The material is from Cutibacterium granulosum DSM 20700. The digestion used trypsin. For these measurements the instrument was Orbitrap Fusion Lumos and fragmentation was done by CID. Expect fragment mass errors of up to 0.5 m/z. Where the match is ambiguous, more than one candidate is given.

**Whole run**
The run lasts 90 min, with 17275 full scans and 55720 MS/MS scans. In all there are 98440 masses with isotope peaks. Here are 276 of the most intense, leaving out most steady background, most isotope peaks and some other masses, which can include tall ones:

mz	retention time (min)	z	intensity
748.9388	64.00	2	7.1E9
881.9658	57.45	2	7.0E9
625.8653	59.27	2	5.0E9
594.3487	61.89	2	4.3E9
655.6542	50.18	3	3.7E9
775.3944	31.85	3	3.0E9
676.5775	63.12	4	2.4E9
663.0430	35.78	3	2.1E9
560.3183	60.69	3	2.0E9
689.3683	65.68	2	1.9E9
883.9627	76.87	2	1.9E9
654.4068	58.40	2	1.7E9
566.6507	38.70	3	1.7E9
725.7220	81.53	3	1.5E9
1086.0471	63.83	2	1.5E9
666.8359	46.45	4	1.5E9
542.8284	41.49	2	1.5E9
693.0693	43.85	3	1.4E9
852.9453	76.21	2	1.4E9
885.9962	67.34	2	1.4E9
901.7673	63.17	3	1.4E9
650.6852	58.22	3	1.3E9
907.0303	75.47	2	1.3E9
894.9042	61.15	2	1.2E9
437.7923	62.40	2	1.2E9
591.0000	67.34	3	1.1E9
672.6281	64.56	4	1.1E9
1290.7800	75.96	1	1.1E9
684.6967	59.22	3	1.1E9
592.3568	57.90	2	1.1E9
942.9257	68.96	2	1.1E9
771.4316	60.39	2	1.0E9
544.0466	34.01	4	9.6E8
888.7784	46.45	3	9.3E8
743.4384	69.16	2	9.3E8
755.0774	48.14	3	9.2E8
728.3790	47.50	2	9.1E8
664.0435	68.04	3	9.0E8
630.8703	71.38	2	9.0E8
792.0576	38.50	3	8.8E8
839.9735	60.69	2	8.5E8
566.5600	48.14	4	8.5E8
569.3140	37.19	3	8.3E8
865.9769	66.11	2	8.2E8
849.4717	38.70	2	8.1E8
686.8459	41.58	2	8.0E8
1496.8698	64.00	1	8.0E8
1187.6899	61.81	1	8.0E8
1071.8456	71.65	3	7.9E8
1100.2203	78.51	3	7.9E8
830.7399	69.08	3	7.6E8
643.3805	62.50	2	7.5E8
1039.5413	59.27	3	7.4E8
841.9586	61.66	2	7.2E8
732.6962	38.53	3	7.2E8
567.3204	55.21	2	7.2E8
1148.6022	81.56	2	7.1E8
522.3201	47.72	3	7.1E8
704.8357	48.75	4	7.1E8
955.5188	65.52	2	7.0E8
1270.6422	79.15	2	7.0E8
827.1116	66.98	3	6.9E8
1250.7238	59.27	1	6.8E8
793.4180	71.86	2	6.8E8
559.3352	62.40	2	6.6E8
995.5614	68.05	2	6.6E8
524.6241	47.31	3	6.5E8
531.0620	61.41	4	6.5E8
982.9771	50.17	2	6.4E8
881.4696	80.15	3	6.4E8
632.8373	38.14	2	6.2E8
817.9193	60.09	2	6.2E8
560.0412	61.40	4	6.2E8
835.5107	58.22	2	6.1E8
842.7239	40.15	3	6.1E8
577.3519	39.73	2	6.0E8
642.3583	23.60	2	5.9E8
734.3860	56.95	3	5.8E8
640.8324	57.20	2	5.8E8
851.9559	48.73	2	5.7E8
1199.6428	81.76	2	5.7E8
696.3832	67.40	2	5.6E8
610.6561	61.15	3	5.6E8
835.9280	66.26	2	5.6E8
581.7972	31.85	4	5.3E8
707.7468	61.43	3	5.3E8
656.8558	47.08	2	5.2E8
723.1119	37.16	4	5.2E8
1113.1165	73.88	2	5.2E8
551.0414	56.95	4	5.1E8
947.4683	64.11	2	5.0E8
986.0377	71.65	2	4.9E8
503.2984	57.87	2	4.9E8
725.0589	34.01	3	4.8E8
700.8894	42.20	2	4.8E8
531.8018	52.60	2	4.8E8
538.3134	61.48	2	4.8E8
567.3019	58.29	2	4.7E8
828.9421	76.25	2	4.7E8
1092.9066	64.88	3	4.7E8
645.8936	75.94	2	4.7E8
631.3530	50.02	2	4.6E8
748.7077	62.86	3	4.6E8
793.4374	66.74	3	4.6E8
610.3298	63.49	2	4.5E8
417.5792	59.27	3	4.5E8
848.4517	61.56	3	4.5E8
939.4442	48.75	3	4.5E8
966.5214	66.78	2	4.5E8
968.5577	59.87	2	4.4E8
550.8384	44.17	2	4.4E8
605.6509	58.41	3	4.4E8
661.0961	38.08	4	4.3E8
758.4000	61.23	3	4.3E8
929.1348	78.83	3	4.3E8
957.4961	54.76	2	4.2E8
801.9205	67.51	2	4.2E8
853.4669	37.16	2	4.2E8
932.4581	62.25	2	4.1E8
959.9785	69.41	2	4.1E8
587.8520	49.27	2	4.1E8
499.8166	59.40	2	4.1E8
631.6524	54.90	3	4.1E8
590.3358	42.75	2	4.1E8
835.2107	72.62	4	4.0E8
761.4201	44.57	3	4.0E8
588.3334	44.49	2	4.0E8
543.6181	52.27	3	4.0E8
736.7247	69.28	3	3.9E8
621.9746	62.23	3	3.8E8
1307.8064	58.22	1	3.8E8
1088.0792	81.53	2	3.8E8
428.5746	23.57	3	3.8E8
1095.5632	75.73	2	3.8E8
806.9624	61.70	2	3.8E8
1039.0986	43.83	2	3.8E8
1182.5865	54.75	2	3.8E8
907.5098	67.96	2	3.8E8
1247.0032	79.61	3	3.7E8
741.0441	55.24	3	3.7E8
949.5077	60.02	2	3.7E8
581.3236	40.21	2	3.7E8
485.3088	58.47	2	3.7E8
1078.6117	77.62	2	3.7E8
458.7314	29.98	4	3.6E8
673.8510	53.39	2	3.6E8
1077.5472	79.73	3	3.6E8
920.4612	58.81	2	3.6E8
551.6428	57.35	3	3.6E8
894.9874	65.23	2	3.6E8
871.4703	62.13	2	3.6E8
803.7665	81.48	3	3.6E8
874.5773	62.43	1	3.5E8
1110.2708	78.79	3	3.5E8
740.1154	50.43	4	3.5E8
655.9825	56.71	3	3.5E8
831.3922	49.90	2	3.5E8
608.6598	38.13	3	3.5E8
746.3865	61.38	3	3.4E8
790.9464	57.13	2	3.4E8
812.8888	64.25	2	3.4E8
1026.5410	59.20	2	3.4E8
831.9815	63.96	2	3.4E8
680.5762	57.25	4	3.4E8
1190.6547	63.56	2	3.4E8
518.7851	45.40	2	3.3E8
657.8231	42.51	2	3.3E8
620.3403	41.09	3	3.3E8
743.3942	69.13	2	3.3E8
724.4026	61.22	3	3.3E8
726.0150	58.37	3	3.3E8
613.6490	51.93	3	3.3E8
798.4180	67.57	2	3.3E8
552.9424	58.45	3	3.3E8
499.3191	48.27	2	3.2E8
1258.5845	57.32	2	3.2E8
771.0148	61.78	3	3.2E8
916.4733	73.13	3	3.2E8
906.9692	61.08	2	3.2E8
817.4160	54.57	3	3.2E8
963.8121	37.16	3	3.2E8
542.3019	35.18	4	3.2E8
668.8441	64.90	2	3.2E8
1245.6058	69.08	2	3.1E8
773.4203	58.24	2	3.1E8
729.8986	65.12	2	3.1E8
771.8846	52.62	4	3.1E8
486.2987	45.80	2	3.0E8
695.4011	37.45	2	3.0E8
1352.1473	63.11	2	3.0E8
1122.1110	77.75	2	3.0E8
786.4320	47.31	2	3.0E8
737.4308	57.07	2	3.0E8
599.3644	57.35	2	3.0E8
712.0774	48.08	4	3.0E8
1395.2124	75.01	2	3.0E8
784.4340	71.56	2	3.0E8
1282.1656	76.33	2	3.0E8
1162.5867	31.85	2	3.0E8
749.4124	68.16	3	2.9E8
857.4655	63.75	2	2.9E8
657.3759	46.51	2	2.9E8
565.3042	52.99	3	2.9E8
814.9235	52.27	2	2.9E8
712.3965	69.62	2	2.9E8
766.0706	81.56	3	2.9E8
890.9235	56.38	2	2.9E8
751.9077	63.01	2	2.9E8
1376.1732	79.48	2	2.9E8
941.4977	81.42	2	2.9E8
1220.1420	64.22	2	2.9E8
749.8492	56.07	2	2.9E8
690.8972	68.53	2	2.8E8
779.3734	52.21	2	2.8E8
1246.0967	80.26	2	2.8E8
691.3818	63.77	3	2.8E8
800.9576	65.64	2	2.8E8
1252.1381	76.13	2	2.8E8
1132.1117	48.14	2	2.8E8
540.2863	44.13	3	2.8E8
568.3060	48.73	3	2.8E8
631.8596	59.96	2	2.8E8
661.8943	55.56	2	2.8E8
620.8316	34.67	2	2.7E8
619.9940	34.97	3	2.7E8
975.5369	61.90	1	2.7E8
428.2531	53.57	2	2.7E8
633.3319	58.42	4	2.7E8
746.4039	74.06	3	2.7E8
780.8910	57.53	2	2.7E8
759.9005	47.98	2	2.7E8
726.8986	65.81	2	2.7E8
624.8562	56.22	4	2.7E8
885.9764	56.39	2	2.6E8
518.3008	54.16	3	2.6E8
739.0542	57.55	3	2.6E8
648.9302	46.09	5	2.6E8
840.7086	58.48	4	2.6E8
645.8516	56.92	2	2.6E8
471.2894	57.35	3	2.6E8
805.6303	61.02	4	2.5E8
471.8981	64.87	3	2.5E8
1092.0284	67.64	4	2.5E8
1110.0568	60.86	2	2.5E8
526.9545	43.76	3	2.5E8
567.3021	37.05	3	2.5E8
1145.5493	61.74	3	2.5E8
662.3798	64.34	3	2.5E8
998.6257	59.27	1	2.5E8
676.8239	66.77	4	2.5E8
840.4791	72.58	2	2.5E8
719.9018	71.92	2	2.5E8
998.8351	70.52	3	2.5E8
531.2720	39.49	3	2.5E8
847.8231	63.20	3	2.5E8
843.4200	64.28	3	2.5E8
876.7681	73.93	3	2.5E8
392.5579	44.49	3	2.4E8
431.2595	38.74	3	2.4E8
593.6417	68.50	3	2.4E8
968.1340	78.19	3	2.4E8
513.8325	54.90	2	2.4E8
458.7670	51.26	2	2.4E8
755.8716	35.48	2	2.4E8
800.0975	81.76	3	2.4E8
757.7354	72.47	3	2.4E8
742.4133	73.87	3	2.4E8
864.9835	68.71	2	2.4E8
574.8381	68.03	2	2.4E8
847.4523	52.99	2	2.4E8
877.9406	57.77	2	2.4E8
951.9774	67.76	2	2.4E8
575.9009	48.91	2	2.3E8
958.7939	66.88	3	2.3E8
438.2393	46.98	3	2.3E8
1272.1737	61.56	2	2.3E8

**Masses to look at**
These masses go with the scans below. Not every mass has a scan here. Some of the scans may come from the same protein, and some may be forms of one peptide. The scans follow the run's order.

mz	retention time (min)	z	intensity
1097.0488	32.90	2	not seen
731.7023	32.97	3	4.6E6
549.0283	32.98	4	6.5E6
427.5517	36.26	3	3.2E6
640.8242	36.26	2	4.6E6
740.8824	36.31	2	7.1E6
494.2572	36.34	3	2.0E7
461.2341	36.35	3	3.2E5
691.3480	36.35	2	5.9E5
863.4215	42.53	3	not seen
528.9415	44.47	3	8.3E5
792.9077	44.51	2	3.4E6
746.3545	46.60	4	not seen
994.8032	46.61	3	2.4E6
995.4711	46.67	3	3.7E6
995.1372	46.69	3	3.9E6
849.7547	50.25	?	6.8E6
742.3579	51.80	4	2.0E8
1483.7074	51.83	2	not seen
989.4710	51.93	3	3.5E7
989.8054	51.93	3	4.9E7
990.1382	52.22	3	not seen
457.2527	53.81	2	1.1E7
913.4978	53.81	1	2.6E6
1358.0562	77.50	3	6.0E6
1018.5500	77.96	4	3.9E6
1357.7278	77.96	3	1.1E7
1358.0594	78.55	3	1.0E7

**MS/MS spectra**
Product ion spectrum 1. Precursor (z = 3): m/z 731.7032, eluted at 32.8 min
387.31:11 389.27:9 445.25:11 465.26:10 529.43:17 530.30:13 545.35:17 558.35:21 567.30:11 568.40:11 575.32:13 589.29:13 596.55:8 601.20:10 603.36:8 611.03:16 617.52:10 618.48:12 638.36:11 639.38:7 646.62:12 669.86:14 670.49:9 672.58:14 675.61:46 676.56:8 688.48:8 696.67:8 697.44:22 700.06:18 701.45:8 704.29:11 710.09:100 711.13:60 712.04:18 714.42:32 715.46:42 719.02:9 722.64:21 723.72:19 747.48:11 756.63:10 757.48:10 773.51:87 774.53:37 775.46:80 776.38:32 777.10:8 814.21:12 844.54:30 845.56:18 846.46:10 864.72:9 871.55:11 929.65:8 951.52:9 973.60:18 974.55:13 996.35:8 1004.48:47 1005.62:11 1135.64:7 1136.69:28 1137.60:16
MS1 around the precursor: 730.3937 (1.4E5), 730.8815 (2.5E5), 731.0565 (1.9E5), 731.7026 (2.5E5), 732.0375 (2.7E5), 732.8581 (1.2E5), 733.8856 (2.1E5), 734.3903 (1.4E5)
Fragment ions: 710.09 (y13(2+)), 773.51 (y7), 775.46 (b8), 1004.48 (y19(2+)), 675.61 (b13(2+)), 774.53 (y7 13C), 776.38 (b8 13C), 844.54 (y8), 1136.69 (y10), 973.60 (y9), 845.56 (y8 13C), 529.43 (b11(2+)), 545.35 (y5), 1137.60 (y10 13C), 611.03 (b12(2+)), 974.55 (y9 13C), 814.21 (y15(2+)), 567.30 (b6), 638.36 (b7), 747.48 (a8), 387.31 (y7(2+)), 465.26 (b10(2+)), 389.27 (y3), 929.65 (b10)
Likeliest peptide: SVSGHVAHPGQYEAPMGVTLR 0.99

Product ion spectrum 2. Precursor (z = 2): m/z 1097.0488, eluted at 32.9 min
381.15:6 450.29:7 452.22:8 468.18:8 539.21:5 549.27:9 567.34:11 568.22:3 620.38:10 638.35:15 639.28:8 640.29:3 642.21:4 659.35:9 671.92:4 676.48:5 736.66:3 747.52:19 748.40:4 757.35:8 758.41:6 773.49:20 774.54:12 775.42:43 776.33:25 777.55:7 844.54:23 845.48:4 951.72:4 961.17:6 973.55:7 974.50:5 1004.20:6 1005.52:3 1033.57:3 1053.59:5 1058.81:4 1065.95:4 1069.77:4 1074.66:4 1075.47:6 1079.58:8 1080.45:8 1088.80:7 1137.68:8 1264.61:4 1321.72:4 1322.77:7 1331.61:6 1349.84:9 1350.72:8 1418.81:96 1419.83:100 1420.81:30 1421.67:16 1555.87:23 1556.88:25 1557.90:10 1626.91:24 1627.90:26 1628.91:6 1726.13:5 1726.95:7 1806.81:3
The same neutral mass as scan 1, at another charge and at about the same time. The peaks in common include scan 1's b6, b7, b8, y7, y8, y9 and y19(2+).
Fragment ions: 1419.83 (y13 13C), 1418.81 (y13), 775.42 (b8), 1627.90 (y15 13C), 1556.88 (y14 13C), 776.33 (b8 13C), 1626.91 (y15), 844.54 (y8), 1555.87 (y14), 773.49 (y7), 747.52 (a8), 638.35 (b7), 774.54 (y7 13C), 567.34 (b6), 620.38 (b7-H2O), 1349.84 (b13), 659.35 (y6-NH3), 549.27 (b6-H2O), 757.35 (b8-H2O), 639.28 (b7 13C), 468.18 (b5), 1350.72 (b13 13C), 973.55 (y9), 450.29 (b5-H2O), 1331.61 (b13-H2O), 1004.20 (y19(2+)), 1053.59 (y20(2+)), 974.50 (y9 13C), 676.48 (y6), 845.48 (y8 13C), 1264.61 (y11), 568.22 (b6 13C)
Likeliest peptide: SVSGHVAHPGQYEAPMGVTLR 0.99

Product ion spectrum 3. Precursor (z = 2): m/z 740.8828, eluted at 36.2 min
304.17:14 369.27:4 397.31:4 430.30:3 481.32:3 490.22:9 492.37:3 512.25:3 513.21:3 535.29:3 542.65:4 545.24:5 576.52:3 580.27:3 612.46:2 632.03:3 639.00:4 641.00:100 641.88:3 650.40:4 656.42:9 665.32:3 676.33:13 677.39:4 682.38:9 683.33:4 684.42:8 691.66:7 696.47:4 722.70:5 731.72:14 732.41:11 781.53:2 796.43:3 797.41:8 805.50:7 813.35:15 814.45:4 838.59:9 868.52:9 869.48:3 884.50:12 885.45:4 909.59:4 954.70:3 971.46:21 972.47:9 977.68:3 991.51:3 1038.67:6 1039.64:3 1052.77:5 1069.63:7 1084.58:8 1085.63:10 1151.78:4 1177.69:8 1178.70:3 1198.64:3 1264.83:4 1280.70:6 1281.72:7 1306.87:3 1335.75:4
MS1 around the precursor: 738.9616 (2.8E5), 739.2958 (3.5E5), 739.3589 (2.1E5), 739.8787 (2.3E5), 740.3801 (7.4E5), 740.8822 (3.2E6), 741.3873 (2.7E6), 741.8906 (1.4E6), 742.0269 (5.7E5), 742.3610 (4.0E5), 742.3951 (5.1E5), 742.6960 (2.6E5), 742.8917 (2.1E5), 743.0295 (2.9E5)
Fragment ions: 641.00 (y11(2+)), 971.46 (y8), 813.35 (y6), 731.72 (parent-H2O(2+)), 304.17 (y2), 676.33 (y5), 884.50 (y7), 972.47 (y8 13C), 682.38 (y12-H2O(2+)), 490.22 (y4), 1084.58 (y9), 1177.69 (b11), 805.50 (b8), 1280.70 (y11), 677.39 (y5 13C), 814.45 (y6 13C), 397.31 (b4), 650.40 (b7-H2O), 885.45 (y7 13C), 369.27 (a4), 991.51 (b9), 1178.70 (b11 13C), 492.37 (b5-H2O), 796.43 (y6-NH3)
Likeliest peptide: VTPVLSAHWGEER 0.99

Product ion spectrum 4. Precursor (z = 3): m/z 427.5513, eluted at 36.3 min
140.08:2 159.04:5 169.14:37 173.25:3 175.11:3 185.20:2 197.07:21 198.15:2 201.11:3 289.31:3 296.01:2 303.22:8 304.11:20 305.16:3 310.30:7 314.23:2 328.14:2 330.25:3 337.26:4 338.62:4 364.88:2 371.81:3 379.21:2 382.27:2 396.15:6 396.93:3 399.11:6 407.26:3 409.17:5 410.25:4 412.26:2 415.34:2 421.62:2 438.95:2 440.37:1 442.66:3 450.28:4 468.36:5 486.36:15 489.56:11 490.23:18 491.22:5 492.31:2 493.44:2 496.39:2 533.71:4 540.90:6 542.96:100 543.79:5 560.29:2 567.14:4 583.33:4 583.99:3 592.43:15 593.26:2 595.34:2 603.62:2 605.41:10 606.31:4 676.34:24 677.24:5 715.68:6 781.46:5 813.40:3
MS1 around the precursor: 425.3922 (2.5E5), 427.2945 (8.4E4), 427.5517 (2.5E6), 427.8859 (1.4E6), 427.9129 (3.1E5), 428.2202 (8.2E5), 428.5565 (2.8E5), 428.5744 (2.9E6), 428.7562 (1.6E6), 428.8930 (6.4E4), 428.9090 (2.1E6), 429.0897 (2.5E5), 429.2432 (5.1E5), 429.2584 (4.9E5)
Against scan 3, this peptide measures about 200.12 Da lighter. Shared peaks include that scan's y2, y4, y5 and y6. Moved by the same mass: scan 3's b4 to 197.07 (b2 here), b8 to 605.41 (b6 here).
Fragment ions: 542.96 (y9(2+)), 169.14 (a2), 676.34 (y5), 197.07 (b2), 304.11 (y2), 490.23 (y4), 592.43 (y10(2+)), 486.36 (y8(2+)), 489.56 (b9(2+)), 605.41 (b6), 303.22 (b6(2+)), 310.30 (b3), 468.36 (b5), 677.24 (y5 13C), 159.04 (immonium W), 491.22 (y4 13C), 606.31 (b6 13C), 407.26 (y6(2+)), 813.40 (y6), 175.11 (y1)
Likeliest peptide: PVLSAHWGEER 0.99

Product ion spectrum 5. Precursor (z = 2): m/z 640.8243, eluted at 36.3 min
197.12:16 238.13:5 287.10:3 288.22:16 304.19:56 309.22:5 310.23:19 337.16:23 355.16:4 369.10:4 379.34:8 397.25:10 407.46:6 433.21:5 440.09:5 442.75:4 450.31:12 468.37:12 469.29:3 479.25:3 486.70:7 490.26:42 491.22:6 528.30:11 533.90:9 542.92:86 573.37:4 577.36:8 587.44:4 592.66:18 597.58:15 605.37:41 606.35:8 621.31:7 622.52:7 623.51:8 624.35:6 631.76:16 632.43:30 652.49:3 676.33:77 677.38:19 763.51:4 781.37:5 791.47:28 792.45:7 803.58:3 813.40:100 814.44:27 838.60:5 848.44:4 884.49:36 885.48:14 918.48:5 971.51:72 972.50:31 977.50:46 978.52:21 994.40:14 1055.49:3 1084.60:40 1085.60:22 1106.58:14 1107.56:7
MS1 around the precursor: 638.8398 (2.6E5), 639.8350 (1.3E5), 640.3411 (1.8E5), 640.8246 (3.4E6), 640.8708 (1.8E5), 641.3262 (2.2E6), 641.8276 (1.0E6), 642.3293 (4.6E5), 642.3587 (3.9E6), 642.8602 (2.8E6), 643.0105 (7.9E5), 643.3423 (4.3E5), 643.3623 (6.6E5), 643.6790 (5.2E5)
The same neutral mass as scan 4, at another charge and at about the same time. Recurring here: that scan's b6, y2, y4, y5, y6, y6(2+), y9(2+) and y10(2+).
Fragment ions: 813.40 (y6), 542.92 (y9(2+)), 676.33 (y5), 971.51 (y8), 304.19 (y2), 977.50 (b9), 490.26 (y4), 605.37 (b6), 1084.60 (y9), 884.49 (y7), 972.50 (y8 13C), 791.47 (b7), 814.44 (y6 13C), 1085.60 (y9 13C), 978.52 (b9 13C), 310.23 (b3), 677.38 (y5 13C), 592.66 (y10(2+)), 197.12 (b2), 631.76 (parent-H2O(2+)), 885.48 (y7 13C), 1106.58 (b10), 450.31 (b5-H2O), 468.37 (b5), 397.25 (b4), 533.90 (y9-H2O(2+)), 606.35 (b6 13C), 577.36 (a6), 379.34 (b4-H2O), 792.45 (b7 13C), 1107.56 (b10 13C), 491.22 (y4 13C), 407.46 (y6(2+)), 433.21 (y3), 442.75 (y7(2+)), 587.44 (b6-H2O), 763.51 (a7), 848.44 (b8), 287.10 (y2-NH3), 469.29 (b5 13C)
Likeliest peptide: PVLSAHWGEER 0.99

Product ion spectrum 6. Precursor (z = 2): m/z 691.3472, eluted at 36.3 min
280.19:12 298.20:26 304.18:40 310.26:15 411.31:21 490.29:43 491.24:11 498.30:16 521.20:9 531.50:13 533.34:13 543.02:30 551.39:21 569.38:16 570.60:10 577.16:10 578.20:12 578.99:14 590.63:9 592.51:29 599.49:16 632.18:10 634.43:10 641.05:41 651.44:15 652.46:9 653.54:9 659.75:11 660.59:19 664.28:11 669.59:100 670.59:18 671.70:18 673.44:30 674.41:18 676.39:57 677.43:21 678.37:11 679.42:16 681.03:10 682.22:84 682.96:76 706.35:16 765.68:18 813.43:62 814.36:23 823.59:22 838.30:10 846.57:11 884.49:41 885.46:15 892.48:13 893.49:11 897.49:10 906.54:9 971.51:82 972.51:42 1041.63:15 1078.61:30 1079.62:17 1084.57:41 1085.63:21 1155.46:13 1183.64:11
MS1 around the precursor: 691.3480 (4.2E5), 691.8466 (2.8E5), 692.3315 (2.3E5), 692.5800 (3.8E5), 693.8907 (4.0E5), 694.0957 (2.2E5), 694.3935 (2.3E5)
Relative to scan 3, this peptide measures about 99.07 Da lighter. Shared peaks include that scan's y2, y4, y5, y6, y7, y8, y9 and y11(2+). Moved by the same mass: that scan's b4 to 298.20 (b3 here), b8 to 706.35 (b7 here), b9 to 892.48 (b8 here), b11 to 1078.61 (b10 here).
Fragment ions: 682.22 (parent-H2O(2+)), 971.51 (y8), 813.43 (y6), 676.39 (y5), 490.29 (y4), 972.51 (y8 13C), 641.05 (y11(2+)), 884.49 (y7), 1084.57 (y9), 304.18 (y2), 1078.61 (b10), 543.02 (y9(2+)), 592.51 (y10(2+)), 298.20 (b3), 814.36 (y6 13C), 1085.63 (y9 13C), 677.43 (y5 13C), 551.39 (b6-H2O), 411.31 (b4), 1079.62 (b10 13C), 498.30 (b5), 706.35 (b7), 569.38 (b6), 885.46 (y7 13C), 892.48 (b8), 280.19 (b3-H2O), 1183.64 (y10), 491.24 (y4 13C)
Likeliest peptide: TPVLSAHWGEER 0.99

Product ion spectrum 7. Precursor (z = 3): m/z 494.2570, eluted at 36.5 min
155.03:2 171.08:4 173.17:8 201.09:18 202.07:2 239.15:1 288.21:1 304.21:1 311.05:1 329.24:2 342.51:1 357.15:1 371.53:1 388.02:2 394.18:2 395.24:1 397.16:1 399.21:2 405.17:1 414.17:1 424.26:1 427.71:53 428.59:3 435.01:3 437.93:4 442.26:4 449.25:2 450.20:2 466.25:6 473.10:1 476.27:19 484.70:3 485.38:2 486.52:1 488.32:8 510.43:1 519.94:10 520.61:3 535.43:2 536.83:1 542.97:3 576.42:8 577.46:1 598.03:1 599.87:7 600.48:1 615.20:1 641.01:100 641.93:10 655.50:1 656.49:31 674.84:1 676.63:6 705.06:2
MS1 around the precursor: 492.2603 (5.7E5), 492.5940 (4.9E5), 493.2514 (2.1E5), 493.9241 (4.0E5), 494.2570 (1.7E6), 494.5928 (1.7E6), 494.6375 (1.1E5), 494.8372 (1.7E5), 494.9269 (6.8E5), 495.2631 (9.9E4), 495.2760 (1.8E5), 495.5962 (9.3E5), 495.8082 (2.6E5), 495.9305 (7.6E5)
Fragment ions: 641.01 (y11(2+)), 427.71 (y11(3+)), 201.09 (b2), 173.17 (a2), 542.97 (y9(2+))
Likeliest peptide: VTPVLSAHWGEER 0.90

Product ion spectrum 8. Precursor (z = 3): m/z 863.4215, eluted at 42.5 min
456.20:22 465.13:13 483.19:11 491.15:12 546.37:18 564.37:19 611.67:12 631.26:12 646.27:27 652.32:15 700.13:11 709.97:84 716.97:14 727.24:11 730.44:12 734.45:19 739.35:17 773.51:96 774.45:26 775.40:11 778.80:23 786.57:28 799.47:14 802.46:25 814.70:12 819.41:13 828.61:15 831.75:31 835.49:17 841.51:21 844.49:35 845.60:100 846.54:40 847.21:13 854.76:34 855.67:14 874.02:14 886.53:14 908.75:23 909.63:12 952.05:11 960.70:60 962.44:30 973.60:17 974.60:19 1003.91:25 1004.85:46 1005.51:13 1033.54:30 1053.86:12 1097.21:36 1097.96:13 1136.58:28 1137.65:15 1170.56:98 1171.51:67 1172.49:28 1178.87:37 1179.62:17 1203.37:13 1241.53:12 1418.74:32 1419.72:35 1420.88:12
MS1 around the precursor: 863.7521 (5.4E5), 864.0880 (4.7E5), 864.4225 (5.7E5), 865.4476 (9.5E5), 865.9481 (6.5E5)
Against scan 1, this peptide measures about 395.15 Da heavier. Recurring here: that scan's y7, y8, y9, y10 and y13(2+). Moved by the same mass: that scan's b6 to 962.44 (b9 here), b7 to 1033.54 (b10 here), b8 to 1170.56 (b11 here).
Fragment ions: 1170.56 (b11), 773.51 (y7), 709.97 (y13(2+)), 1171.51 (b11 13C), 960.70 (y18(2+)), 1178.87 (y22(2+)), 1097.21 (y21(2+)), 1419.72 (y13 13C), 844.49 (y8), 1418.74 (y13), 1033.54 (b10), 962.44 (b9), 1136.58 (y10), 774.45 (y7 13C), 1003.91 (y19(2+)), 908.75 (b17(2+)), 973.60 (y9), 1137.65 (y10 13C), 1005.51 (a10), 1053.86 (y20(2+)), 483.19 (b4)
Likeliest peptide: TMYSVSGHVAHPGQYEAPMGVTLR 0.99

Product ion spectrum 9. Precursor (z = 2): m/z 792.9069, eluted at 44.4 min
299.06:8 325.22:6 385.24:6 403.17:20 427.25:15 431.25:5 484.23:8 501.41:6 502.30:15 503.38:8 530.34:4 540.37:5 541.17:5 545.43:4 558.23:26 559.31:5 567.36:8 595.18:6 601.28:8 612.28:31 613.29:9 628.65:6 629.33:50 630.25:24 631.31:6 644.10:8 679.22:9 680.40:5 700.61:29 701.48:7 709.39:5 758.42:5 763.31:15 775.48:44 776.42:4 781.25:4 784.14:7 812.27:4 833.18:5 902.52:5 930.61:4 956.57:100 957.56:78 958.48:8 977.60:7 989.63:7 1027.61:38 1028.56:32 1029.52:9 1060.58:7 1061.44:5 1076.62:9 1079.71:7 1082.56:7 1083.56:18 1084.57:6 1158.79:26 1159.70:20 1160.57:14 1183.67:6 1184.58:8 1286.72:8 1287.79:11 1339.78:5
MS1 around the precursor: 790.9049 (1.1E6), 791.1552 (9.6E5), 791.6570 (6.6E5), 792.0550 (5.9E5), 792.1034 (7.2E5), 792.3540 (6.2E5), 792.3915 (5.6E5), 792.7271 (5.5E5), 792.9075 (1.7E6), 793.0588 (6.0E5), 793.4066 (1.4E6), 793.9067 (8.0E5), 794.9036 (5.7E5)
Fragment ions: 956.57 (y9), 957.56 (y9 13C), 629.33 (b6), 1027.61 (y10), 1028.56 (y10 13C), 612.28 (b6-NH3), 700.61 (y13(2+)), 558.23 (b5), 1158.79 (y11), 630.25 (b6 13C), 1159.70 (y11 13C), 1083.56 (b10), 502.30 (y5), 427.25 (b4), 613.29 (b6-NH3 13C), 299.06 (b3), 1286.72 (y12), 644.10 (y12(2+)), 484.23 (y5-H2O), 1183.67 (a12), 1084.57 (b10 13C), 1339.78 (b13), 540.37 (b5-H2O), 431.25 (y4), 559.31 (b5 13C), 709.39 (b7-NH3), 530.34 (a5)
Likeliest peptide: NALQMAPEEVAGQVK 0.99

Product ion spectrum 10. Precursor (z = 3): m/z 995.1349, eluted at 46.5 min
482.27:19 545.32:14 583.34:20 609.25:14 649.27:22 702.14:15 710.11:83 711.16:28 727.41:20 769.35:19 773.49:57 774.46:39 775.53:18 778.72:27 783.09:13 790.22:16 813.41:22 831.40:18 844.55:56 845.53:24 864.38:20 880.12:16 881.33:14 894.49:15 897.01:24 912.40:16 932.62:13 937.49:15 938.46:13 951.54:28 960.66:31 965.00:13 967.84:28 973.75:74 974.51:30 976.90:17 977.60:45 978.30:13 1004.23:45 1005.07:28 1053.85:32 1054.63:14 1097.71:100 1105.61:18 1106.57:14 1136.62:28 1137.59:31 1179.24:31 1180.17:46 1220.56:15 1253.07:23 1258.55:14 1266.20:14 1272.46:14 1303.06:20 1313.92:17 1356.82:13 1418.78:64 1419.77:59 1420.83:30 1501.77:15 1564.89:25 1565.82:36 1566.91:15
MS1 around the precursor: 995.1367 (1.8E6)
Against scan 8, this peptide measures about 395.14 Da heavier. Shared peaks include scan 8's y7, y8, y9, y10, y20(2+) and y22(2+).
Fragment ions: 1097.71 (y21(2+)), 973.75 (y9), 1419.77 (y13), 773.49 (y7), 844.55 (y8), 1053.85 (y20(2+)), 1179.24 (y22(2+)), 1420.83 (y13 13C), 1136.62 (y10), 1564.89 (b15), 845.53 (y8 13C), 1253.07 (y23(2+)), 1303.06 (y24(2+)), 864.38 (y16(2+)), 831.40 (b16(2+)), 937.49 (y26(3+) or b27(3+)), 609.25 (b6-H2O), 545.32 (y5), 783.09 (b15(2+)), 932.62 (y17(2+))
Likeliest peptide: SSGFTM(ox)YSVSGHVAHPGQ(deam)YEAPMGVTLR 0.75; alternatively none of these 0.25

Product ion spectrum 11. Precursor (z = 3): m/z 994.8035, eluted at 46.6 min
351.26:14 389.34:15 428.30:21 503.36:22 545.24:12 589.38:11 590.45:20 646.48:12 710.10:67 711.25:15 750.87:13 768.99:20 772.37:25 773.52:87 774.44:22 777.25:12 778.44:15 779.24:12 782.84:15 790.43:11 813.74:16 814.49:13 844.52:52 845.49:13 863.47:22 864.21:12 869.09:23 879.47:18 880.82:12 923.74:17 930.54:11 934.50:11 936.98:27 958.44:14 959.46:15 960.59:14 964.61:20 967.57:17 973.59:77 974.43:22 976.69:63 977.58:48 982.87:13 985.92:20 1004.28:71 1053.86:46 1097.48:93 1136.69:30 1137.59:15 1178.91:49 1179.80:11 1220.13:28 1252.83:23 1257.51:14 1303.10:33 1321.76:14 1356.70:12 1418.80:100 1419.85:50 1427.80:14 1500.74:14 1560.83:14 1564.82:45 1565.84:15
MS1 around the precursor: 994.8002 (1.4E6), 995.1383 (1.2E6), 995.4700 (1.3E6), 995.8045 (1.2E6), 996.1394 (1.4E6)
Relative to scan 8, the neutral mass is about 394.15 Da heavier. Shared peaks include that scan's y9, y10, y13, y13(2+), y19(2+), y20(2+), y21(2+) and y22(2+). Moved by the same mass: scan 8's b9 to 1356.70 (b13 here), b10 to 1427.80 (b14 here), b11 to 1564.82 (b15 here).
Fragment ions: 1418.80 (y13), 1097.48 (y21(2+)), 773.52 (y7), 973.59 (y9), 1004.28 (y19(2+)), 710.10 (y13(2+)), 844.52 (y8), 1419.85 (y13 13C), 1178.91 (y22(2+)), 1053.86 (y20(2+)), 1564.82 (b15), 1303.10 (y24(2+)), 1136.69 (y10), 936.98 (y26(3+) or b27(3+)), 772.37 (b7-H2O), 869.09 (y24(3+)), 974.43 (y9 13C), 774.44 (y7 13C), 813.74 (b23(3+) or y15(2+)), 1565.84 (b15 13C), 782.84 (b15(2+)), 389.34 (y3), 778.44 (y14(2+)), 1137.59 (y10 13C), 1321.76 (y12), 1257.51 (b12), 351.26 (a4), 958.44 (b9-H2O), 1427.80 (b14), 845.49 (y8 13C), 1356.70 (b13), 790.43 (b7)
Likeliest peptide: SSGFTM(ox)YSVSGHVAHPGQYEAPMGVTLR 0.99

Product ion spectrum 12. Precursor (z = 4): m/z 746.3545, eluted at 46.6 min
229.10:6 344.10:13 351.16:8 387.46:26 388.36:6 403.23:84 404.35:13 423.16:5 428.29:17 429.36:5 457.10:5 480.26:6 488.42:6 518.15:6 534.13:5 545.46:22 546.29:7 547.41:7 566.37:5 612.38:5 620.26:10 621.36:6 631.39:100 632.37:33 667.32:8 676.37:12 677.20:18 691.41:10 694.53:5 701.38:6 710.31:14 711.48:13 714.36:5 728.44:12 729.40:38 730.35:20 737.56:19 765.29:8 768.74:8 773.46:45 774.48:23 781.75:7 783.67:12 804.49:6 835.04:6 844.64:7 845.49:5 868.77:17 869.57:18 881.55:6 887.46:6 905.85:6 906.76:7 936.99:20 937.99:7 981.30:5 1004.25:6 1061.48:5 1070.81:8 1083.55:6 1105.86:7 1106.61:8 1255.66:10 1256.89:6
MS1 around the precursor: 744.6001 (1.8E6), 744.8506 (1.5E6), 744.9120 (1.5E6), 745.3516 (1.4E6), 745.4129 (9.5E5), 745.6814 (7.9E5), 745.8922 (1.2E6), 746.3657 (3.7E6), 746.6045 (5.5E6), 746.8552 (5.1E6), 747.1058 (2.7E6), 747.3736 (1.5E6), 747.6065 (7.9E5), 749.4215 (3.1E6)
Same neutral mass as scan 11, at another charge and at about the same time. The peaks in common include scan 11's y7, y8, y19(2+) and y24(3+).
Fragment ions: 773.46 (y7), 387.46 (y7(2+)), 774.48 (y7 13C), 545.46 (y5), 936.99 (y26(3+) or b27(3+)), 737.56 (b21(3+)), 868.77 (y24(3+)), 676.37 (y6), 351.16 (a4), 546.29 (y5 13C), 844.64 (y8), 488.42 (y4), 1004.25 (y19(2+)), 480.26 (b5), 714.36 (b14(2+))
Likeliest peptide: SSGFTM(ox)YSVSGHVAHPGQYEAPMGVTLR 0.90

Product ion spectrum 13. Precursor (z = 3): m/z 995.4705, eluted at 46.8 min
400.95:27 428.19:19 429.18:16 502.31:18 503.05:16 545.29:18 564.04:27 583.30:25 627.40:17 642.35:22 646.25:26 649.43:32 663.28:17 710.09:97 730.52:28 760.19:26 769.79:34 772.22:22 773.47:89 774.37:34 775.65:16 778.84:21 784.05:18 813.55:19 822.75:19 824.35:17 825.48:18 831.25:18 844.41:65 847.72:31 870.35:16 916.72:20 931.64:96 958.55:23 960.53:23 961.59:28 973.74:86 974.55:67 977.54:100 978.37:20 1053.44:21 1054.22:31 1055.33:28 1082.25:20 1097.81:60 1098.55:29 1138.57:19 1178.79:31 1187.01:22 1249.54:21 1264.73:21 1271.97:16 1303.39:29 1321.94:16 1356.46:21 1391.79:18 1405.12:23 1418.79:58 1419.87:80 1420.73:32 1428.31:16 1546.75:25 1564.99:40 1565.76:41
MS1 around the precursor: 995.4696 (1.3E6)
Fragment ions: 710.09 (y13(2+)), 773.47 (y7), 973.74 (y9), 974.55 (y9 13C), 844.41 (y8), 1418.79 (y13), 1564.99 (b15), 774.37 (y7 13C), 769.79 (b22(3+) or y14-H2O(2+)), 1178.79 (y22(2+)), 1546.75 (b15-H2O), 960.53 (y18(2+)), 958.55 (b9-H2O), 1405.12 (y26(2+) or b27(2+)), 1264.73 (y11), 1356.46 (b13), 1053.44 (y20(2+)), 778.84 (y14(2+)), 545.29 (y5), 831.25 (b16(2+)), 627.40 (b6), 1321.94 (y12)
Likeliest peptide: SSGFTM(ox)YSVSGHVAHPGQYEAPMGVTLR as its M+2 isotope 0.95

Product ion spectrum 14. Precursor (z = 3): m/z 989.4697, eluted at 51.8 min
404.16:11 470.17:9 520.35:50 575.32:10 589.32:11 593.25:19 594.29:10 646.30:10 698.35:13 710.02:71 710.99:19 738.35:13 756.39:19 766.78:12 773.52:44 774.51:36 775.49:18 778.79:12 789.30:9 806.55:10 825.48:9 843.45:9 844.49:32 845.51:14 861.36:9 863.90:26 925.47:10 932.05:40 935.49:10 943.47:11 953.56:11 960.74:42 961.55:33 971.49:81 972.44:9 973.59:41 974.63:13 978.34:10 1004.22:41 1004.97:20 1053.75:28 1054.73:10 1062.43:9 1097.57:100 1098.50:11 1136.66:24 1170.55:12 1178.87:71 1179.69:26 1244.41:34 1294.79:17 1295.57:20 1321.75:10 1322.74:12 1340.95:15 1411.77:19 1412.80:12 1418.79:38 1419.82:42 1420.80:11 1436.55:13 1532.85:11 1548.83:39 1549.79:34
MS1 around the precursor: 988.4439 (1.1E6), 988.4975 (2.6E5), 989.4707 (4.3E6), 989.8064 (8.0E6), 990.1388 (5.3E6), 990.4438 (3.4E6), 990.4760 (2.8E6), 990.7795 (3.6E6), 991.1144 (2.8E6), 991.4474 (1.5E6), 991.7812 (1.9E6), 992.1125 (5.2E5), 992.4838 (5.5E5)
Relative to scan 11, this peptide measures about 16.00 Da lighter. The peaks in common include scan 11's y10, y12, y13, y13(2+), y14(2+), y19(2+), y20(2+) and y22(2+). Moved by the same mass, divided by the ion's charge: that scan's b14 to 1411.77, b15 to 1548.83, y24(2+) to 1294.79.
Fragment ions: 710.02 (y13(2+)), 1178.87 (y22(2+)), 773.52 (y7), 960.74 (y18(2+)), 1419.82 (y13 13C), 1004.22 (y19(2+)), 973.59 (y9), 932.05 (y17(2+)), 1548.83 (b15), 1418.79 (y13), 1549.79 (b15 13C), 1244.41 (y23(2+)), 844.49 (y8), 1053.75 (y20(2+)), 863.90 (y16(2+) or y24(3+)), 1136.66 (y10), 593.25 (b6-H2O), 756.39 (b7-H2O), 1411.77 (b14), 1294.79 (y24(2+)), 845.51 (y8 13C), 974.63 (y9 13C), 1412.80 (b14 13C), 778.79 (y14(2+)), 1322.74 (b13-H2O), 1321.75 (y12), 594.29 (b6-H2O 13C), 861.36 (b8), 1062.43 (b20(2+))
Likeliest peptide: SSGFTMYSVSGHVAHPGQYEAPMGVTLR 0.99

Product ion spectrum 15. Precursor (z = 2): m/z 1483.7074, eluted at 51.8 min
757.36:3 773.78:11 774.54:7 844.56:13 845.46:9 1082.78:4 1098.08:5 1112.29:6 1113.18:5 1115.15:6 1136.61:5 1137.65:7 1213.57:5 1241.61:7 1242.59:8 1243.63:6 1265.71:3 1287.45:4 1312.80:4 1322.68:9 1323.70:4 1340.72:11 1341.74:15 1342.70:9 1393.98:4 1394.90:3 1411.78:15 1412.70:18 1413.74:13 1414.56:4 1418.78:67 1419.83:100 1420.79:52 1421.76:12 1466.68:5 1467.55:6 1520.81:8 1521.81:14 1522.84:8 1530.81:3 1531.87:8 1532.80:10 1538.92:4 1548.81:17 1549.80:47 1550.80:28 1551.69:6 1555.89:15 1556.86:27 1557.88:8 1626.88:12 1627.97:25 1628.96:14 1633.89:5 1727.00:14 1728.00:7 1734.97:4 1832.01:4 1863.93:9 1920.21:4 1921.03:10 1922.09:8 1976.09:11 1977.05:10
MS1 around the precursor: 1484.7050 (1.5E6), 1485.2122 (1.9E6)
The same neutral mass as scan 14, at another charge and at about the same time. The peaks in common include scan 14's b14, b15, y8, y10 and y13.
Fragment ions: 1418.78 (y13), 1627.97 (b16-H2O), 1548.81 (b15), 1411.78 (b14), 1555.89 (y14), 1628.96 (b16-H2O 13C), 844.56 (y8), 1626.88 (y15), 1340.72 (b13), 1976.09 (b19-H2O), 1977.05 (b19-H2O 13C), 1322.68 (b13-H2O), 845.46 (y8 13C), 1520.81 (a15), 1241.61 (b12), 1136.61 (y10), 1213.57 (a12), 1312.80 (a13), 1538.92 (y14-NH3), 1920.21 (y18), 757.36 (b7-NH3), 1530.81 (b15-H2O)
Likeliest peptide: SSGFTMYSVSGHVAHPGQYEAPMGVTLR 0.90

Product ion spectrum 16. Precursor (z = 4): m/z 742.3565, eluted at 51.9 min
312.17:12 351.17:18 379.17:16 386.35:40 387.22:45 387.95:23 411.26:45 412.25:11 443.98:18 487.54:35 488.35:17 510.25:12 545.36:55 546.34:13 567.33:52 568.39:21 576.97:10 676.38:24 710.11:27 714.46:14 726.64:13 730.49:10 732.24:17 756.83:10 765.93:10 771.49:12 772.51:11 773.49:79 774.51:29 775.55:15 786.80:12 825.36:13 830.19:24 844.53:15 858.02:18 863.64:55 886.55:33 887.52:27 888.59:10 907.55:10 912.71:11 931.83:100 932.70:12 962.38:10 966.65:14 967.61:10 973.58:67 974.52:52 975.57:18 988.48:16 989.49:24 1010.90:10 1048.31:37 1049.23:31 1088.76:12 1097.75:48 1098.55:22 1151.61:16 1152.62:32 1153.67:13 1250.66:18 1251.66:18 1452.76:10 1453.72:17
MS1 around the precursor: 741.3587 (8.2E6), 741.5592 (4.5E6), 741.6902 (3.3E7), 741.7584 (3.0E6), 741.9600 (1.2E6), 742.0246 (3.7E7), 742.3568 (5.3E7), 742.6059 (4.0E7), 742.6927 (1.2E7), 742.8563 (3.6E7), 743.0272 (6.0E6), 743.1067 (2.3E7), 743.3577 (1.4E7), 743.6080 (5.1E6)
Same neutral mass as scan 14, at another charge and at about the same time. Recurring here: scan 14's y7, y8, y9 and y13(2+).
Fragment ions: 773.49 (y7), 973.58 (y9), 545.36 (y5), 863.64 (y16(2+)), 974.52 (y9 13C), 1097.75 (b21(2+)), 387.22 (y7(2+)), 487.54 (y9(2+)), 774.51 (y7 13C), 710.11 (y13(2+)), 676.38 (y6), 351.17 (a4), 488.35 (y4), 379.17 (b4), 988.48 (b19-H2O(2+)), 844.53 (y8), 546.34 (y5 13C), 912.71 (y25(3+)), 765.93 (b15-H2O(2+))
Likeliest peptide: SSGFTMYSVSGHVAHPGQYEAPMGVTLR 0.99

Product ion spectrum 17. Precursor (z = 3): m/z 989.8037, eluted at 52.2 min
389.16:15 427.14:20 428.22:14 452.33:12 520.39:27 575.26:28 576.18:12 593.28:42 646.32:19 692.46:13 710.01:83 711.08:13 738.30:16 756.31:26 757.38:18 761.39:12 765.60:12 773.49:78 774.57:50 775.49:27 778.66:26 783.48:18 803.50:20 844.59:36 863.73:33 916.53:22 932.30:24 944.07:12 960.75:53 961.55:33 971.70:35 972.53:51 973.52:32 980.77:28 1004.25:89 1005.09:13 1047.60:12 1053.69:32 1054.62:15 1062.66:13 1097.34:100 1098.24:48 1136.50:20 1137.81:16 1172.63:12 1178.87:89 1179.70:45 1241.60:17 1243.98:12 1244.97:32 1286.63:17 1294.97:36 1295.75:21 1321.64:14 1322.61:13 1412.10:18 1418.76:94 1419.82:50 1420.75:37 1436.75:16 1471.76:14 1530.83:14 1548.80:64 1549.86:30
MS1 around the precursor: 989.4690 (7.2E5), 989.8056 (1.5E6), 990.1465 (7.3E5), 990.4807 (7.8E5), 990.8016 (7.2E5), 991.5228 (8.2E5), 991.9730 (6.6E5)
Fragment ions: 773.49 (y7), 1548.80 (b15), 774.57 (y7 13C), 593.28 (b6-H2O), 844.59 (y8), 1294.97 (y24(2+)), 1244.97 (y23(2+)), 1053.69 (b20-H2O(2+) or y20(2+)), 1549.86 (b15 13C), 916.53 (b18(2+)), 1136.50 (y10), 1241.60 (b12), 1137.81 (b22-H2O(2+)), 389.16 (y3), 1530.83 (b15-H2O), 1062.66 (b20(2+)), 1047.60 (b10), 452.33 (a5)
Likeliest peptide: SSGFTMYSVSGHVAHPGQ(deam)YEAPMGVTLR 0.45; alternatively SSGFTMYSVSGHVAHPGQYEAPMGVTLR as its M+1 isotope 0.20; alternatively none of these 0.35
A deamidated peptide is hard to tell from a heavier isotope of the unmodified one.

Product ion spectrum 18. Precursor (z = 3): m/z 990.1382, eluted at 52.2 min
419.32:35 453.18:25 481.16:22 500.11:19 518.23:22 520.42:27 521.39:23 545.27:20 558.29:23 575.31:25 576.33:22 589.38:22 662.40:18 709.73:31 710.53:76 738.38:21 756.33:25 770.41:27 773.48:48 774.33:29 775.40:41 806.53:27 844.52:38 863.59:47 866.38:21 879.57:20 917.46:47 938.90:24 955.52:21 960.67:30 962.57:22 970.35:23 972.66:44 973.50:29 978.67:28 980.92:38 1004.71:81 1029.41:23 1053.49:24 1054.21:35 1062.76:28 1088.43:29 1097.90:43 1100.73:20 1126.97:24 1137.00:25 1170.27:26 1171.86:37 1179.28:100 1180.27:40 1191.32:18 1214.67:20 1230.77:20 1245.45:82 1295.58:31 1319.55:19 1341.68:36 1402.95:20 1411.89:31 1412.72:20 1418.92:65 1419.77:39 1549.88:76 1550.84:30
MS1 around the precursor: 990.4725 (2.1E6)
Fragment ions: 1179.28 (y22(2+)), 1004.71 (y19(2+)), 710.53 (y13(2+)), 773.48 (y7), 1097.90 (y21(2+) or b21(2+)), 1419.77 (y13), 844.52 (y8), 1054.21 (y20(2+)), 1295.58 (y24(2+)), 1062.76 (b20(2+)), 1170.27 (y22-H2O(2+)), 756.33 (b7-H2O), 1053.49 (b20-H2O(2+)), 1029.41 (b10-H2O), 955.52 (y9-H2O), 545.27 (y5)
Likeliest peptide: SSGFTMYSVSGHVAHPGQ(deam)YEAPMGVTLR as its M+1 isotope 0.90

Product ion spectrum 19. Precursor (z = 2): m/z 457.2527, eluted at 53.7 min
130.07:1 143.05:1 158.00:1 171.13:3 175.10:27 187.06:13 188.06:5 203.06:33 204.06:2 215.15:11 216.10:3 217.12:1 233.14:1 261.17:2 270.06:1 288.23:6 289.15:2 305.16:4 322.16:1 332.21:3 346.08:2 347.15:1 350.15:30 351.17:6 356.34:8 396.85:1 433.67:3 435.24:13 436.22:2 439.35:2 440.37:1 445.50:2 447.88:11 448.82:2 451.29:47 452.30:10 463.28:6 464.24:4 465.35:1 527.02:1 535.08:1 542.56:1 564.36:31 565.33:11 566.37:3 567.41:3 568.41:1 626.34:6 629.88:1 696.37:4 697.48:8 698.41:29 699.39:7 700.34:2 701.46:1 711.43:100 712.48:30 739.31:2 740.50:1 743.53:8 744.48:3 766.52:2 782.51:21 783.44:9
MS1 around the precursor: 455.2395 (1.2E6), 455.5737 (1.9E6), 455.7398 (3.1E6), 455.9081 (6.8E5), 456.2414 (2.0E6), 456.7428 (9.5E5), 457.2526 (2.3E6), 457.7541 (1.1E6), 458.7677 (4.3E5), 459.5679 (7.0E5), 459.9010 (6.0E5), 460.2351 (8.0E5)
Fragment ions: 711.43 (y5), 451.29 (y3), 203.06 (b2), 564.36 (y4), 350.15 (b3), 712.48 (y5 13C), 175.10 (y1 or a2), 782.51 (y6), 435.24 (a4), 565.33 (y4 13C), 452.30 (y3 13C), 783.44 (y6 13C), 356.34 (y5(2+)), 288.23 (y2), 463.28 (b4), 626.34 (b5), 351.17 (b3 13C), 332.21 (b3-H2O), 739.31 (b6), 740.50 (b6 13C)
Likeliest peptide: MAFLYIR 0.99

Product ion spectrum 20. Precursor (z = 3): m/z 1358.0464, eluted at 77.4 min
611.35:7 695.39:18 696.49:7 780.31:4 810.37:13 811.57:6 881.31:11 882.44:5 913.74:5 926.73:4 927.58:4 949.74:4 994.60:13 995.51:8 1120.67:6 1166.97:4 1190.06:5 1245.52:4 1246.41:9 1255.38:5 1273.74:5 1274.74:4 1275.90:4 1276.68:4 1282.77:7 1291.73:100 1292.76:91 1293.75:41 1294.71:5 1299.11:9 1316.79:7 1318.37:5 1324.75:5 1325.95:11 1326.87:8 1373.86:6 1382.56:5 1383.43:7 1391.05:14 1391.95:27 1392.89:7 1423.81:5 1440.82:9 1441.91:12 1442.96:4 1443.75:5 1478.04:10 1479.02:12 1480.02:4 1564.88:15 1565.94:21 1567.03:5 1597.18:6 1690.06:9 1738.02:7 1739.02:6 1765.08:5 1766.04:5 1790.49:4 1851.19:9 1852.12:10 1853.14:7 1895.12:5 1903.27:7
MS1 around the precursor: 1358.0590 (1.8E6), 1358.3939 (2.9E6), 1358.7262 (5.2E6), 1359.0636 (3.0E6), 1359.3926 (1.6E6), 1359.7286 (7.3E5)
Fragment ions: 1291.73 (y12), 1292.76 (y12 13C), 695.39 (y6), 1564.88 (y15), 1391.05 (y13 or b27(2+)), 994.60 (y9), 810.37 (y7), 1325.95 (a13), 881.31 (y8), 1852.12 (b18 13C), 1440.82 (b14), 1851.19 (b18), 995.51 (y9 13C), 611.35 (b5), 1738.02 (b17), 696.49 (y6 13C), 1282.77 (b12), 1316.79 (y25(2+)), 1373.86 (y13-NH3), 1739.02 (b17 13C), 1273.74 (y12-H2O), 1766.04 (y17 13C), 1423.81 (b14-NH3), 1765.08 (y17), 882.44 (y8 13C), 949.74 (b9)
Likeliest peptide: LRPPFPAVAGLYASPTVINN(deam)VESISSVPSILAN(deam)GAAWYK 0.20; alternatively LRPPFPAVAGLYASPTVIN(deam)NVESISSVPSILAN(deam)GAAWYK 0.15; alternatively LRPPFPAVAGLYASPTVINNVESISSVPSILAN(deam)GAAWYK as its M+1 isotope 0.05; alternatively none of these 0.60

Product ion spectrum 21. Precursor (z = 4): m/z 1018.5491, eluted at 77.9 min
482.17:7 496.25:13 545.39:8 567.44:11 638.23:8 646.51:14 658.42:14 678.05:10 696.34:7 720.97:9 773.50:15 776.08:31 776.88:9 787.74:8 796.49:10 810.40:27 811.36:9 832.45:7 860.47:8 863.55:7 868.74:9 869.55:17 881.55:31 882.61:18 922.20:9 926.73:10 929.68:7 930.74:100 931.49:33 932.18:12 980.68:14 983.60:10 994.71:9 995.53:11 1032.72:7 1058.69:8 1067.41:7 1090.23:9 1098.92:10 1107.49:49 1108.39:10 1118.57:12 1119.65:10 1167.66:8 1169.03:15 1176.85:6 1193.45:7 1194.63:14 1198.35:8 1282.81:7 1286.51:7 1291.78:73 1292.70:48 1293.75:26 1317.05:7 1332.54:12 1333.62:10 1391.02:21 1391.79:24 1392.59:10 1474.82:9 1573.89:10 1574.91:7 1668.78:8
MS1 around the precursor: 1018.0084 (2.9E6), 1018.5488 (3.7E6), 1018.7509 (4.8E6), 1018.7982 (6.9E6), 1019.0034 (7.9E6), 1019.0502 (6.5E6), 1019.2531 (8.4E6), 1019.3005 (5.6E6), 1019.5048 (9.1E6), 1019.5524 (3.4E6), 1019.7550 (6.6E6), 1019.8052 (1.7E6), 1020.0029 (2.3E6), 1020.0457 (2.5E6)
Fragment ions: 1291.78 (y12), 1107.49 (y10), 1292.70 (y12 13C), 881.55 (y8), 810.40 (y7), 1391.02 (b27(2+) or y13), 882.61 (y8 13C), 869.55 (b17(2+)), 1194.63 (y11), 646.51 (y12(2+)), 496.25 (y3), 1332.54 (b26-H2O(2+)), 567.44 (y4), 1108.39 (y10 13C), 811.36 (y7 13C), 994.71 (y9), 720.97 (b14(2+)), 1167.66 (y22(2+)), 638.23 (y5), 863.55 (y8-H2O), 1282.81 (b12), 1176.85 (y11-H2O)
Likeliest peptide: LRPPFPAVAGLYASPTVINNVESISSVPSILAN(deam)GAAWYK 0.75; alternatively none of these 0.25

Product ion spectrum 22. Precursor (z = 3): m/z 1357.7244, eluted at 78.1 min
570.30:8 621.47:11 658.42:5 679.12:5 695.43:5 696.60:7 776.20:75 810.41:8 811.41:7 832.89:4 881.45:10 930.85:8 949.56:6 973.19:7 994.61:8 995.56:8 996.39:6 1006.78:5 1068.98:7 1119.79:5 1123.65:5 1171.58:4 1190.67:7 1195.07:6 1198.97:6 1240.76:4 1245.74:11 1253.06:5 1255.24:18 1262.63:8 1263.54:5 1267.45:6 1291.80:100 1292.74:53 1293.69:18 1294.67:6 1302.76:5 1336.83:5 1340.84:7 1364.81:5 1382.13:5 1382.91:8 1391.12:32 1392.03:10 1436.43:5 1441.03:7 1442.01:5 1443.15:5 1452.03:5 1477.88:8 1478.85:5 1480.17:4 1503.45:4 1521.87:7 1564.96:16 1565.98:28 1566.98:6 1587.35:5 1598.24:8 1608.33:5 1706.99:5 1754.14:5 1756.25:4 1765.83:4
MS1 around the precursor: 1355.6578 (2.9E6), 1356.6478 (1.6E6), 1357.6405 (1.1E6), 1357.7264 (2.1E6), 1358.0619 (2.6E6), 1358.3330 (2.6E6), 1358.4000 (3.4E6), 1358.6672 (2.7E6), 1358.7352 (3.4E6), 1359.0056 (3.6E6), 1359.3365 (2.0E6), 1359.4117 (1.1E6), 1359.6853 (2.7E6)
Fragment ions: 1291.80 (y12), 1292.74 (y12 13C), 1391.12 (b27(2+)), 1564.96 (y15), 621.47 (y5-NH3), 881.45 (y8), 1477.88 (y14), 994.61 (y9), 810.41 (y7), 1441.03 (b14), 949.56 (b9), 1336.83 (b13-NH3), 1478.85 (y14 13C), 1006.78 (b10), 1442.01 (b14 13C), 1119.79 (b11), 695.43 (y6)
Likeliest peptide: LRPPFPAVAGLYASPTVINNVESISSVPSILAN(deam)GAAWYK 0.85; alternatively none of these 0.15

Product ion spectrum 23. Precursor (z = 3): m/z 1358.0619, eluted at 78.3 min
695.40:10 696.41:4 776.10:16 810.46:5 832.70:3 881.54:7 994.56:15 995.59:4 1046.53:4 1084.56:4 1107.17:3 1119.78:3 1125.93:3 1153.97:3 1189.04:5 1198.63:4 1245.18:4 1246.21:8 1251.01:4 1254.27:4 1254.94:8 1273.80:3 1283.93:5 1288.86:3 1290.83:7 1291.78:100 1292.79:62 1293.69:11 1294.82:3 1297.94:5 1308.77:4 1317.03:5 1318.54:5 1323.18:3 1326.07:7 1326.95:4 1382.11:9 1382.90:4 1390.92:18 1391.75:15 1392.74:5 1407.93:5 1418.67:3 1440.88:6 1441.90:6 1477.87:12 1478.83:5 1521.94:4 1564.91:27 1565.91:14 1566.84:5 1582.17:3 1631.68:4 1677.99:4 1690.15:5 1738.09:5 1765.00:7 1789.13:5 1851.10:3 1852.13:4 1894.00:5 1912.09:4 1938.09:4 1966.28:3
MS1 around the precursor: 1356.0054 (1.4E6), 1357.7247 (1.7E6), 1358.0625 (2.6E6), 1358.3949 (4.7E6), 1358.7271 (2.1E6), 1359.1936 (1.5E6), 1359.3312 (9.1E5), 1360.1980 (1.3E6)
Fragment ions: 1291.78 (y12), 1292.79 (y12 13C), 1564.91 (y15), 1390.92 (y13 or b27(2+)), 994.56 (y9), 1565.91 (y15 13C), 1477.87 (y14), 695.40 (y6), 1382.11 (b27-H2O(2+)), 881.54 (y8), 1765.00 (y17), 1440.88 (b14), 1441.90 (b14 13C), 1738.09 (b17), 810.46 (y7), 1297.94 (b25(2+)), 1478.83 (y14 13C), 1894.00 (y18), 696.41 (y6 13C), 1852.13 (b18 13C), 1677.99 (y16), 1631.68 (b32(2+)), 995.59 (y9 13C), 1254.27 (b24(2+)), 1119.78 (b11), 1851.10 (b18), 1273.80 (y12-H2O)
Likeliest peptide: LRPPFPAVAGLYASPTVINNVESISSVPSILAN(deam)GAAWYK as its M+1 isotope 0.75; alternatively LRPPFPAVAGLYASPTVIN(deam)NVESISSVPSILAN(deam)GAAWYK 0.05; alternatively LRPPFPAVAGLYASPTVINN(deam)VESISSVPSILAN(deam)GAAWYK 0.05

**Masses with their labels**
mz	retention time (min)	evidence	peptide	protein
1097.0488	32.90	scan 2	SVSGHVAHPGQYEAPMGVTLR	NADH-quinone oxidoreductase subunit F (U1FA80)
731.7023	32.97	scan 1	SVSGHVAHPGQYEAPMGVTLR	NADH-quinone oxidoreductase subunit F (U1FA80)
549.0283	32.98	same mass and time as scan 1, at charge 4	SVSGHVAHPGQYEAPMGVTLR	NADH-quinone oxidoreductase subunit F (U1FA80)
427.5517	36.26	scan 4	PVLSAHWGEER	NADH-quinone oxidoreductase subunit F (U1FA80)
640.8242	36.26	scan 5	PVLSAHWGEER	NADH-quinone oxidoreductase subunit F (U1FA80)
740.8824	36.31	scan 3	VTPVLSAHWGEER	NADH-quinone oxidoreductase subunit F (U1FA80)
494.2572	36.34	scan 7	VTPVLSAHWGEER	NADH-quinone oxidoreductase subunit F (U1FA80)
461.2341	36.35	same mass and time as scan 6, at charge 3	TPVLSAHWGEER	NADH-quinone oxidoreductase subunit F (U1FA80)
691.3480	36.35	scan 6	TPVLSAHWGEER	NADH-quinone oxidoreductase subunit F (U1FA80)
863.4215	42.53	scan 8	TMYSVSGHVAHPGQYEAPMGVTLR	NADH-quinone oxidoreductase subunit F (U1FA80)
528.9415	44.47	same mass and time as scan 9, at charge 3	NALQMAPEEVAGQVK	NADH-quinone oxidoreductase subunit F (U1FA80)
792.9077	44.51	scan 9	NALQMAPEEVAGQVK	NADH-quinone oxidoreductase subunit F (U1FA80)
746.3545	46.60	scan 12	SSGFTM(ox)YSVSGHVAHPGQYEAPMGVTLR	NADH-quinone oxidoreductase subunit F (U1FA80)
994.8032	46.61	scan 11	SSGFTM(ox)YSVSGHVAHPGQYEAPMGVTLR	NADH-quinone oxidoreductase subunit F (U1FA80)
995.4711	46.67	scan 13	SSGFTM(ox)YSVSGHVAHPGQYEAPMGVTLR as its M+2 isotope	NADH-quinone oxidoreductase subunit F (U1FA80)
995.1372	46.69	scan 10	SSGFTM(ox)YSVSGHVAHPGQ(deam)YEAPMGVTLR (uncertain)	NADH-quinone oxidoreductase subunit F (U1FA80), if the peptide is right
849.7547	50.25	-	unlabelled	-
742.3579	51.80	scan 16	SSGFTMYSVSGHVAHPGQYEAPMGVTLR	NADH-quinone oxidoreductase subunit F (U1FA80)
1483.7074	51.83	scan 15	SSGFTMYSVSGHVAHPGQYEAPMGVTLR	NADH-quinone oxidoreductase subunit F (U1FA80)
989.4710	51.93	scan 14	SSGFTMYSVSGHVAHPGQYEAPMGVTLR	NADH-quinone oxidoreductase subunit F (U1FA80)
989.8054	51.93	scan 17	SSGFTMYSVSGHVAHPGQ(deam)YEAPMGVTLR (only a guess)	NADH-quinone oxidoreductase subunit F (U1FA80), if the peptide is right
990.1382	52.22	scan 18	SSGFTMYSVSGHVAHPGQ(deam)YEAPMGVTLR as its M+1 isotope	NADH-quinone oxidoreductase subunit F (U1FA80)
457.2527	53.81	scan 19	MAFLYIR	NADH-quinone oxidoreductase subunit F (U1FA80)
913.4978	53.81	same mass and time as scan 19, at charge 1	MAFLYIR	NADH-quinone oxidoreductase subunit F (U1FA80)
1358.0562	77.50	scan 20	LRPPFPAVAGLYASPTVINN(deam)VESISSVPSILAN(deam)GAAWYK (only a guess)	NADH-quinone oxidoreductase subunit F (U1FA80), if the peptide is right
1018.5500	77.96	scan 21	LRPPFPAVAGLYASPTVINNVESISSVPSILAN(deam)GAAWYK (uncertain)	NADH-quinone oxidoreductase subunit F (U1FA80), if the peptide is right
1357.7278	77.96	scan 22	LRPPFPAVAGLYASPTVINNVESISSVPSILAN(deam)GAAWYK	NADH-quinone oxidoreductase subunit F (U1FA80)
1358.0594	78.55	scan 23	LRPPFPAVAGLYASPTVINNVESISSVPSILAN(deam)GAAWYK as its M+1 isotope (modification uncertain)	NADH-quinone oxidoreductase subunit F (U1FA80)

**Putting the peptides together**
- Scans 1, 2, 3, 4, 5, 6, 7, 8, 9, 11, 12, 13, 14, 15, 16, 18, 19, 22 and 23: 9 peptides of NADH-quinone oxidoreductase subunit F (H641_05903, U1FA80). These scans cover residues 12-24, 42-56, 127-133, 199-237 and 244-271 of its 455 residues. Scans 10, 17, 20 and 21 may belong here too.